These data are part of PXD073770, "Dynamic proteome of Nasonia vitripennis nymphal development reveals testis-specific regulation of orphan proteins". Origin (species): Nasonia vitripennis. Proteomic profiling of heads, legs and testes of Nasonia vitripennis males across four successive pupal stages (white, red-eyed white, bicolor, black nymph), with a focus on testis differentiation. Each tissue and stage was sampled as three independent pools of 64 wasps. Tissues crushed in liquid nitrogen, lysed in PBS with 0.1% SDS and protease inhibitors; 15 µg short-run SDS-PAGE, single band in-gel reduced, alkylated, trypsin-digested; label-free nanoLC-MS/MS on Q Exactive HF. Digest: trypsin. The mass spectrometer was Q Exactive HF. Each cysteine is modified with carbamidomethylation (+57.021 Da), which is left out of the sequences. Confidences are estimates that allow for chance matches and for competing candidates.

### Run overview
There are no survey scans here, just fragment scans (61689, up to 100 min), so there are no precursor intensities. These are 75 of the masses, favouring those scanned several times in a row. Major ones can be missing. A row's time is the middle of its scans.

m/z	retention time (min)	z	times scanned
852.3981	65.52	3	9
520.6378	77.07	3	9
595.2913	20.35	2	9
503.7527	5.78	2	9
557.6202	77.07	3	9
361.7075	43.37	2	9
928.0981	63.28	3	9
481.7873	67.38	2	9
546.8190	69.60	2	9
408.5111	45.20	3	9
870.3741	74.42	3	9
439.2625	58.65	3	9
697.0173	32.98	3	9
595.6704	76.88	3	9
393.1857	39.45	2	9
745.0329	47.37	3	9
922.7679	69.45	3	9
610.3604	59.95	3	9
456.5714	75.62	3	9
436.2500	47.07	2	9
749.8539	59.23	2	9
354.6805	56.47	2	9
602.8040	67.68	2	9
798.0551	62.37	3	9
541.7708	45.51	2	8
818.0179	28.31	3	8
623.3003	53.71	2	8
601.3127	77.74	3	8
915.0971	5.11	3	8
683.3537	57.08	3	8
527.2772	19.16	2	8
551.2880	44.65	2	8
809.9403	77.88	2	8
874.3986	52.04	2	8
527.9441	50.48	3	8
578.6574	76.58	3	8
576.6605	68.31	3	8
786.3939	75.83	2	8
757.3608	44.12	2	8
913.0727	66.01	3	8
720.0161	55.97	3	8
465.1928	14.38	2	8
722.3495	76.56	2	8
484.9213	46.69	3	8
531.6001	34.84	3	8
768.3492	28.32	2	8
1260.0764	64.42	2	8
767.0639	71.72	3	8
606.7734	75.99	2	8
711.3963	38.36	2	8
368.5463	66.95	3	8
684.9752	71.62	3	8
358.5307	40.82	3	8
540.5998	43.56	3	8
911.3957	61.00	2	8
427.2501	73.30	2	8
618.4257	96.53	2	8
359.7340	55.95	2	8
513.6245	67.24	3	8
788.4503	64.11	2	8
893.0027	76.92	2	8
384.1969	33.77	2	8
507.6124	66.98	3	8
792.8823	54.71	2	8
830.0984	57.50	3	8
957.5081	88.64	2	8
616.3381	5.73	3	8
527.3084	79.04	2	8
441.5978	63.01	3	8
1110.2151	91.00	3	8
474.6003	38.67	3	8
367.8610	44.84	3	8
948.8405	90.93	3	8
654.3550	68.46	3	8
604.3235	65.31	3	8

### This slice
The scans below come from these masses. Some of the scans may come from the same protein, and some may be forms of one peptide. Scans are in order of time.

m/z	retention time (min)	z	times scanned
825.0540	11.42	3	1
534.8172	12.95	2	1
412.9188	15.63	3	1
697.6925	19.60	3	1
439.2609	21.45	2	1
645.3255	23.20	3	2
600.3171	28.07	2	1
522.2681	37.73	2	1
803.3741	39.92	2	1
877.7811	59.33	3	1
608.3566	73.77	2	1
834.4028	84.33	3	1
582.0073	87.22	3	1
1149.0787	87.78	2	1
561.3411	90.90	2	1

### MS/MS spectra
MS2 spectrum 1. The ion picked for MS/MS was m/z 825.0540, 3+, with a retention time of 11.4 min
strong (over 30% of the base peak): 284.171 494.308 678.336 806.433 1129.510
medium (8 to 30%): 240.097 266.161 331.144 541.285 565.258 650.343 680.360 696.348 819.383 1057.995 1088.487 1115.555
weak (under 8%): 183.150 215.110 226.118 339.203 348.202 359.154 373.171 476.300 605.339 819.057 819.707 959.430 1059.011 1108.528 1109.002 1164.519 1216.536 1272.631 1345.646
Suggested sequence: (ac)-SQTDQTKQEQKPQEQEQQDK (0.90)
Fragment matches: b2-H2O at 240.097, b3 at 359.154, y3-NH3 at 373.171, y9 2+ at 565.258, p-H2O 3+ at 819.057, p-NH3 3+ at 819.383, b8 at 959.430, y17 2+ at 1057.995, b9 at 1088.487, y18 2+ at 1108.528, y9 at 1129.510, b10 at 1216.536

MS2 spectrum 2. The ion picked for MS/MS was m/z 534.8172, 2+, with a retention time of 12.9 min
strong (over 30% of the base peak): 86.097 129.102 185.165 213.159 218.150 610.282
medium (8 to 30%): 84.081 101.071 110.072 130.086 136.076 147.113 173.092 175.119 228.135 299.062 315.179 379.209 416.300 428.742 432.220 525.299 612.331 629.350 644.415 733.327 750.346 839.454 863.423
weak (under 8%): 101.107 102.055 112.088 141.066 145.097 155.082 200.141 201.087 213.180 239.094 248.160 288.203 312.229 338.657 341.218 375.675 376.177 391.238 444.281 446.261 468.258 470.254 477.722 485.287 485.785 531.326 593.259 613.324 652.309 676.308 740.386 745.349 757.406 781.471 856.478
Suggested sequence: VIVQPSNRR (0.98)
Fragment matches: imm(L/I) at 86.097, imm(Q) at 101.071, imm(R-NH3) at 112.088, y1 at 175.119, a2 at 185.165, b2 at 213.159, b3 at 312.229, y5 2+ at 315.179, int IVQ at 341.218, y6 2+ at 379.209, y7 2+ at 428.742, y8 2+ at 485.287, y5-NH3 at 612.331, y5 at 629.350, y6-NH3 at 740.386, y6 at 757.406, y7-NH3 at 839.454, y7 at 856.478

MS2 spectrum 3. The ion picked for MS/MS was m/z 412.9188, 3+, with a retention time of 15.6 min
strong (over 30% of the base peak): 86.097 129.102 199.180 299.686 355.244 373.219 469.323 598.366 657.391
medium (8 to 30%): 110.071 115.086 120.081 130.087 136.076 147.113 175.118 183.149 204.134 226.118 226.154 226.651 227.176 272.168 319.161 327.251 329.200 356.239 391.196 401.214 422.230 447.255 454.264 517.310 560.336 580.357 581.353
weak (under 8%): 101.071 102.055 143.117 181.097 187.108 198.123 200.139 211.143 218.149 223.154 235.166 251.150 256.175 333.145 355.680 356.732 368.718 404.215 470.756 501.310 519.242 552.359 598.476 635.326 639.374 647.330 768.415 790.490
Suggested sequence: RVVPQPIKDGK (0.99)
Fragment matches: imm(L/I) at 86.097, imm(Q) at 101.071, b2-NH3 2+ at 120.081, y1-H2O at 129.102, y1-NH3 at 130.087, y1 at 147.113, y2-NH3 at 187.108, y2 at 204.134, b4 2+ at 226.651, b2 at 256.175, y3 at 319.161, a3 at 327.251, y6 2+ at 329.200, b3 at 355.244, y4 at 447.255, int PIKD at 454.264, b9 2+ at 517.310, a5 at 552.359, y5 at 560.336, b5 at 580.357, y6-H2O at 639.374, y6 at 657.391, y7-NH3 at 768.415, b7 at 790.490
Likely co-fragmented peptide: FKDPVKDGEAK/3 at m/z 411.89, with y2 at 218.149, b3 at 391.196, y4 at 404.215, y5 at 519.242, y6 at 647.330

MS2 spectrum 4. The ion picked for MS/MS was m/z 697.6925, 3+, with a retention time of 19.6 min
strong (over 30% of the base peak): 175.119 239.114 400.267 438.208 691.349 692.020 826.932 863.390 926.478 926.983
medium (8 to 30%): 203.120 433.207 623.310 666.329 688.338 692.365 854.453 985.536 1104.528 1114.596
Suggested sequence: HTGAAPQAELEAEEQKPKR selected as M+1 (0.90)
Fragment matches: y1 at 175.119, b2 at 239.114, y3 at 400.267, b5 at 438.208, p-H2O 3+ at 691.349, y14 2+ at 826.932, b9 at 863.390, y17 2+ at 926.478, y17 2+ isotope at 926.983, y8 at 985.536, y9 at 1114.596

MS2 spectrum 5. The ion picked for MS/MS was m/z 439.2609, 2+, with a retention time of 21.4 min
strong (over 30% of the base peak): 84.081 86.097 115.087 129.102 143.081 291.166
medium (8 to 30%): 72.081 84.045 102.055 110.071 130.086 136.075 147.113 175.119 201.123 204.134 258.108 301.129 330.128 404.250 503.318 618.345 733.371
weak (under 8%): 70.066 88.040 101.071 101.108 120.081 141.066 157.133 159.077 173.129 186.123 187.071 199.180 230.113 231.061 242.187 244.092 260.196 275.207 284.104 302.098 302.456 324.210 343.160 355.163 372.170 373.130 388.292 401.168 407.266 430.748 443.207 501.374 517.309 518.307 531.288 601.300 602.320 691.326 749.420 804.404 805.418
Suggested sequence: KNEVFLK (0.90)
Fragment matches: imm(V) at 72.081, imm(E-H2O) at 84.045, imm(K-NH3) at 84.081, imm(L/I) at 86.097, a1 at 101.108, imm(E) at 102.055, imm(F) at 120.081, y1-H2O at 129.102, y1-NH3 at 130.086, y1 at 147.113, y2-H2O at 242.187, y2 at 260.196, int NEV at 343.160, b3-NH3 at 355.163, y3 at 407.266, p-NH3 2+ at 430.748, b5-NH3 at 601.300, y5-NH3 at 618.345, y6 at 749.420
Likely co-fragmented peptide: AADDVISGK/2 at m/z 438.23, with b2 at 143.081, y2 at 204.134, b3 at 258.108, y3 at 291.166, y4 at 404.250, y5 at 503.318, y7 at 733.371

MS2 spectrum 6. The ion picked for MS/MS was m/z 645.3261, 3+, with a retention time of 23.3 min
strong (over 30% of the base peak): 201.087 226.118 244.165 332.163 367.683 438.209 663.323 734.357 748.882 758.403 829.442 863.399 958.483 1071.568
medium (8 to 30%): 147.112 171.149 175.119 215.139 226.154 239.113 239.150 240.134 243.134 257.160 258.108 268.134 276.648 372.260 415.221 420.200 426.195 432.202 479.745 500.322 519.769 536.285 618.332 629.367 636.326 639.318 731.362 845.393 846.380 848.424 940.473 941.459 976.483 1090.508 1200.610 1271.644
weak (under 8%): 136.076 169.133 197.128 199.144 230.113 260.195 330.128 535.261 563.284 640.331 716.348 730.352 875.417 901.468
Suggested sequence: HTGAAPQAELEAEEQKPK (0.99)
Fragment matches: y1 at 147.112, int AE at 201.087, int EL-CO at 215.139, int PQ at 226.118, y2-H2O at 226.154, int TGA at 230.113, b2 at 239.113, int AAP at 240.134, int EL at 243.134, y2 at 244.165, int QK at 257.160, int EQ at 258.108, b6 2+ at 268.134, int EAE at 330.128, b7 2+ at 332.163, b8 2+ at 367.683, y3 at 372.260, y7 2+ at 415.221, b5-H2O at 420.200, int PQAE at 426.195, b9 2+ at 432.202, b5 at 438.209, y8 2+ at 479.745, y4 at 500.322, b6 at 535.261, y9 2+ at 536.285, y11 2+ at 636.326, p-H2O 3+ at 639.318, b7 at 663.323, b8-H2O at 716.348, b8 at 734.357, y13 2+ at 748.882, y6 at 758.403, y7 at 829.442, b9-H2O at 845.393, b9-NH3 at 846.380, y16 2+ at 848.424, b9 at 863.399, y8-H2O at 940.473, y8-NH3 at 941.459, y8 at 958.483, b10 at 976.483, y9 at 1071.568, y10 at 1200.610, y11 at 1271.644

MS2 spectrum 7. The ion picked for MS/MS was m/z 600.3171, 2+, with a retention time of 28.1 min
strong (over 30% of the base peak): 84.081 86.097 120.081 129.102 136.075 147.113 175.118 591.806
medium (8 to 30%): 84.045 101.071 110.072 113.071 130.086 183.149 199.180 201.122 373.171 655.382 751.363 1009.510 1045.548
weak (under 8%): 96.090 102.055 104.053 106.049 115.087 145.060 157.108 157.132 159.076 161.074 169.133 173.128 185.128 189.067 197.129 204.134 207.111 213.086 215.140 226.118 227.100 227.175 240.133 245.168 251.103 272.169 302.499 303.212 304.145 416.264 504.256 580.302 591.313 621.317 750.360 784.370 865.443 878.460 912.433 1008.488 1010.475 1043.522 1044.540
Suggested sequence: RWQPSEQLR (0.90)
Fragment matches: imm(E-H2O) at 84.045, imm(L/I) at 86.097, imm(Q) at 101.071, imm(E) at 102.055, y1-H2O at 157.108, y1 at 175.118, y3 at 416.264, b8-H2O 2+ at 504.256, p-H2O 2+ at 591.313, p-NH3 2+ at 591.806, b6 at 784.370, b7 at 912.433, b8-NH3 at 1008.488, y8 at 1043.522

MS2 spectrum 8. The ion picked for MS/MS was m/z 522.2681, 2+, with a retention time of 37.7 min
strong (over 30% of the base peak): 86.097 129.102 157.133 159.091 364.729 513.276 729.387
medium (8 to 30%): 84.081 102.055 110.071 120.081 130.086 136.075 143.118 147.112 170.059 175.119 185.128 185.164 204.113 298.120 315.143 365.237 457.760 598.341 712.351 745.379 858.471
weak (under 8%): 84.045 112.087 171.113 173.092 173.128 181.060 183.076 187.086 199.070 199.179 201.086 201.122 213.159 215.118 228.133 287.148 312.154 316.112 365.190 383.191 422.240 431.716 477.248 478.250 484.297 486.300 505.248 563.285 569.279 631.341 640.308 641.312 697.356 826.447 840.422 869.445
Suggested sequence: WQPSEQLR (0.80)
Fragment matches: imm(E-H2O) at 84.045, imm(L/I) at 86.097, imm(E) at 102.055, imm(R-NH3) at 112.087, imm(W) at 159.091, y1 at 175.119, a2 at 287.148, b2-NH3 at 298.120, b2 at 315.143, y6-NH3 at 712.351, y6 at 729.387, y7-NH3 at 840.422

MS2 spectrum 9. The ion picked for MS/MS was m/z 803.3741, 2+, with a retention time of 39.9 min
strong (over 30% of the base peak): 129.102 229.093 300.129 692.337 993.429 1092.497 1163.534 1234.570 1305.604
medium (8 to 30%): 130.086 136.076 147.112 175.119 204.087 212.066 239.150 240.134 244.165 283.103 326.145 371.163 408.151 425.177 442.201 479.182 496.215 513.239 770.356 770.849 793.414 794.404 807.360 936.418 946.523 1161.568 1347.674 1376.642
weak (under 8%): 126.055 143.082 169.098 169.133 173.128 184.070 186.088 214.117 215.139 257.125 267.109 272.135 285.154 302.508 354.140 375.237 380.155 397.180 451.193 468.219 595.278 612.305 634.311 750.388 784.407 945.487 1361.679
Suggested sequence: NNAAAAVGEDGMETVR selected as M+1 (0.99)
Fragment matches: int AA at 143.082, y1 at 175.119, int NA at 186.088, b2-NH3 at 212.066, int AAA at 214.117, b2 at 229.093, int NAA at 257.125, a3 at 272.135, b3-NH3 at 283.103, int AAAA at 285.154, b3 at 300.129, b4-NH3 at 354.140, b4 at 371.163, y3 at 375.237, b5-NH3 at 425.177, b5 at 442.201, b6-NH3 at 496.215, b6 at 513.239, b7-NH3 at 595.278, b7 at 612.305, y6 at 692.337, y7 at 807.360, y8 at 936.418, y9 at 993.429, y10 at 1092.497, y11 at 1163.534, y12 at 1234.570, y13 at 1305.604, y14 at 1376.642

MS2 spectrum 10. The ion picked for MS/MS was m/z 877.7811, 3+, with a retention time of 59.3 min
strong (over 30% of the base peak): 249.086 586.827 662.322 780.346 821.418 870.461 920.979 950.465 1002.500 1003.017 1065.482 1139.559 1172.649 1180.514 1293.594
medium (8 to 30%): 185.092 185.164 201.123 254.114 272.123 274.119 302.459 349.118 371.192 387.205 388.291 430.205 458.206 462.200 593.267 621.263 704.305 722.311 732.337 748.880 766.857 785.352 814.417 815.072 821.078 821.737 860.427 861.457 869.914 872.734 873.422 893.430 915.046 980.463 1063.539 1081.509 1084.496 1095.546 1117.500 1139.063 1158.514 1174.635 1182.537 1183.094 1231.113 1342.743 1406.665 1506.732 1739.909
Suggested sequence: AVPSSWYTPNDAGLPDVKETDIKK (0.90)
Fragment matches: int PSS-H2O at 254.114, int PSS at 272.123, int VPSS at 371.192, y3 at 388.291, y10 2+ at 586.827, int PSSWY at 621.263, int PSSWYT at 722.311, y22 3+ at 821.078, y16-H2O 2+ at 861.457, y16 2+ at 870.461, y17 2+ at 920.979, y18 2+ at 1002.500, y19 2+ at 1095.546, y20 2+ at 1139.063, y10 at 1172.649, y22 2+ at 1231.113, y12 at 1342.743, y16 at 1739.909

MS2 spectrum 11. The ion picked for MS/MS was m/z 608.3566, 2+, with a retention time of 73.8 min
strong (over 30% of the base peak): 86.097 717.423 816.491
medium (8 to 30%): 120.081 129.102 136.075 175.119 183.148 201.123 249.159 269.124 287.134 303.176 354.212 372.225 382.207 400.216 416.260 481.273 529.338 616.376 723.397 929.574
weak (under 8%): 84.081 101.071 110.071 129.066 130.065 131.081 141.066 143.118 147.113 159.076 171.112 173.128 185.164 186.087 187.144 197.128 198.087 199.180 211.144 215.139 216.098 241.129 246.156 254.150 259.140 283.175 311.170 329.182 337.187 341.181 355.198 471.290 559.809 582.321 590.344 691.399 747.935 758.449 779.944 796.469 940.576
Suggested sequence: AGGTLVTSLLGAR (0.99)
Fragment matches: imm(L/I) at 86.097, a2 at 101.071, b2 at 129.066, int GT-CO at 131.081, int GT-H2O at 141.066, int LG-CO at 143.118, int GT at 159.076, int LG at 171.112, int VT-CO at 173.128, y1 at 175.119, b3 at 186.087, int TL-CO at 187.144, int TL-H2O at 197.128, int GGT-H2O at 198.087, int VT at 201.123, int TL at 215.139, int GGT at 216.098, y2 at 246.156, a4 at 259.140, b4-H2O at 269.124, b4 at 287.134, y3 at 303.176, int GGTL at 329.182, a5 at 372.225, b5-H2O at 382.207, b5 at 400.216, y4 at 416.260, b6-H2O at 481.273, b7-H2O at 582.321, y6 at 616.376, y7 at 717.423, y8 at 816.491, y9 at 929.574

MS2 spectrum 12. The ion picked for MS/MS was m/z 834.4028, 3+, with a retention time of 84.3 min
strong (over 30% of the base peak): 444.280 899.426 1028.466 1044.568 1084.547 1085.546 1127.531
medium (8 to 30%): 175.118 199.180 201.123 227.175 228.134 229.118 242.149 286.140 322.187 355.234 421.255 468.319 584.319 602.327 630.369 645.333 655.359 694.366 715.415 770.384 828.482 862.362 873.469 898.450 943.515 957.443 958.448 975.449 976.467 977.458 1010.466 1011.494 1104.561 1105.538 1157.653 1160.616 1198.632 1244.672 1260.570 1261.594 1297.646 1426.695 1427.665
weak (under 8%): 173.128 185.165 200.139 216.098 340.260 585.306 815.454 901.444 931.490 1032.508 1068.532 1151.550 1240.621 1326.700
Suggested sequence: VQTQTSCGLVEGLVEEDAYVFR selected as M+1 (0.99)
Fragment matches: y1 at 175.118, a2 at 200.139, b2 at 228.134, int VEG at 286.140, y2 at 322.187, y3 at 421.255, y4 at 584.319, y5 at 655.359, y6 at 770.384, b8 at 862.362, y7 at 899.426, b9-H2O at 957.443, b9-H2O isotope at 958.448, b9 at 975.449, y8-H2O at 1010.466, y8 at 1028.466, y9 at 1127.531, y10 at 1240.621, b12 at 1260.570, y11 at 1297.646, y12 at 1426.695

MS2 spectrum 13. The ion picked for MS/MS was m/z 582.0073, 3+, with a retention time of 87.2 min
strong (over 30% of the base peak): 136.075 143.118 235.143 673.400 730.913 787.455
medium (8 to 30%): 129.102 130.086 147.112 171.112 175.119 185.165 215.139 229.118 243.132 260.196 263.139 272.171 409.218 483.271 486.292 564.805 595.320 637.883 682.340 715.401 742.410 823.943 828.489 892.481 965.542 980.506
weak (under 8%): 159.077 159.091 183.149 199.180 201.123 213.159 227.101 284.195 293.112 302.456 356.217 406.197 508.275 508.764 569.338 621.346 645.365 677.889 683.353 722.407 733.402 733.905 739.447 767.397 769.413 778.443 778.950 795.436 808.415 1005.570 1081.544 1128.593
Suggested sequence: GILDAIRLPLSSVFSR (0.99)
Fragment matches: a2 at 143.118, b2 at 171.112, y1 at 175.119, int LS at 201.123, int LD at 229.118, b3 at 284.195, y3 at 409.218, y5 at 595.320, y11 2+ at 637.883, y12 2+ at 673.400, y6 at 682.340, b7-NH3 at 722.407, y13 2+ at 730.913, b7 at 739.447, y14-H2O 2+ at 778.443, y14-NH3 2+ at 778.950, y14 2+ at 787.455, y7 at 795.436, y8 at 892.481, y9 at 1005.570

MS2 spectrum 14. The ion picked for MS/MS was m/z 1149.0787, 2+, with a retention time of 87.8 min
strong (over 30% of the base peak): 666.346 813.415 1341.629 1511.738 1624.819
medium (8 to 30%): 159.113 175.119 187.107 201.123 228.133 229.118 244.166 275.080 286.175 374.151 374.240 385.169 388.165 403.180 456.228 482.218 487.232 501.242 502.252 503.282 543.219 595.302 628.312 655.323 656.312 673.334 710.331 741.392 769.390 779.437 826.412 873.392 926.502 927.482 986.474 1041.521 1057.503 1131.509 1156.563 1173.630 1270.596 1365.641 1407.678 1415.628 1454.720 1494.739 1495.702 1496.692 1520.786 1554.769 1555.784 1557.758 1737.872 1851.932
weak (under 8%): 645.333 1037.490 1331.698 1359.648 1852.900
Suggested sequence: SVVCNLLGLANDDIFYENLK (0.99)
Fragment matches: a2 at 159.113, b2 at 187.107, int DI-CO at 201.123, int NL at 228.133, int DI at 229.118, int CN at 275.080, b3 at 286.175, int VCN at 374.151, y3 at 374.240, int CNL at 388.165, int VCNL at 487.232, y4 at 503.282, b5-NH3 at 543.219, b6-H2O at 655.323, b6-NH3 at 656.312, y5 at 666.346, b6 at 673.334, b7-NH3 at 769.390, y6 at 813.415, b8-NH3 at 826.412, y7 at 926.502, y8 at 1041.521, y9 at 1156.563, y10 at 1270.596, y11 at 1341.629, y12 at 1454.720, y13 at 1511.738, y14 at 1624.819, y16 at 1851.932

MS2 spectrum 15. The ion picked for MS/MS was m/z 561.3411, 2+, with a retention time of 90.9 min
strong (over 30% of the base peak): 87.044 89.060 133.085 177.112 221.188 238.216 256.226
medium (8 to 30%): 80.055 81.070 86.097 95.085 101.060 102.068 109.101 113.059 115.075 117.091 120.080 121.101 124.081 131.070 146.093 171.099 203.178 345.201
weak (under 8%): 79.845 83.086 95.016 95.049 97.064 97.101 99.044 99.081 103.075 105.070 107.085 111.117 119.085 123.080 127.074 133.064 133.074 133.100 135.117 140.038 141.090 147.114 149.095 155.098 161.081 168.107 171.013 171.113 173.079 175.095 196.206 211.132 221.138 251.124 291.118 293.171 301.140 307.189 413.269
Suggested sequence: no reliable match

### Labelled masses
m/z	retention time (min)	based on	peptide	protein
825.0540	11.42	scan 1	(ac)-SQTDQTKQEQKPQEQEQQDK	Carboxylesterase type B domain-containing protein (A0A7M7G691)
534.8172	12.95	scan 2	VIVQPSNRR	Alpha-aminoadipic semialdehyde synthase, mitochondrial (A0A7M7H1B9)
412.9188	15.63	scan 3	RVVPQPIKDGK	Carboxylesterase type B domain-containing protein (A0A7M7G691)
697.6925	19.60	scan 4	HTGAAPQAELEAEEQKPKR selected as M+1	Carboxylesterase type B domain-containing protein (A0A7M7G691)
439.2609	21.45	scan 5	KNEVFLK	Carboxylesterase type B domain-containing protein (A0A7M7G691)
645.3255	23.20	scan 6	HTGAAPQAELEAEEQKPK	Carboxylesterase type B domain-containing protein (A0A7M7G691)
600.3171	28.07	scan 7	RWQPSEQLR	Carboxylesterase type B domain-containing protein (A0A7M7G691)
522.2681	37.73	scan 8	WQPSEQLR (uncertain)	Carboxylesterase type B domain-containing protein (A0A7M7G691), if the peptide is right
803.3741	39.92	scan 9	NNAAAAVGEDGMETVR selected as M+1	Carboxylesterase type B domain-containing protein (A0A7M7G691)
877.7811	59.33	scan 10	AVPSSWYTPNDAGLPDVKETDIKK	Carboxylesterase type B domain-containing protein (A0A7M7G691)
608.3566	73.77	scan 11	AGGTLVTSLLGAR	Carboxylesterase type B domain-containing protein (A0A7M7G691)
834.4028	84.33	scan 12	VQTQTSCGLVEGLVEEDAYVFR selected as M+1	Carboxylesterase type B domain-containing protein (A0A7M7G691)
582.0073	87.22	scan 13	GILDAIRLPLSSVFSR	Carboxylesterase type B domain-containing protein (A0A7M7G691)
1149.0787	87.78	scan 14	SVVCNLLGLANDDIFYENLK	Alpha-aminoadipic semialdehyde synthase, mitochondrial (A0A7M7H1B9)
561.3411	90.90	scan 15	unassigned	-

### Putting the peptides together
- Scans 1, 3, 4, 5, 6, 7, 9, 10, 11, 12 and 13: 11 peptides of Carboxylesterase type B domain-containing protein (100121165, A0A7M7G691). These scans cover residues 2-21, 44-62, 128-143, 173-188, 241-273, 286-294, 443-455, 484-490 and 511-534 of its 736 residues. Scan 8 may belong here too.
- Scans 2 and 14: 2 peptides of Alpha-aminoadipic semialdehyde synthase, mitochondrial (100123521, A0A7M7H1B9). These scans cover residues 88-96 and 799-818 of its 962 residues.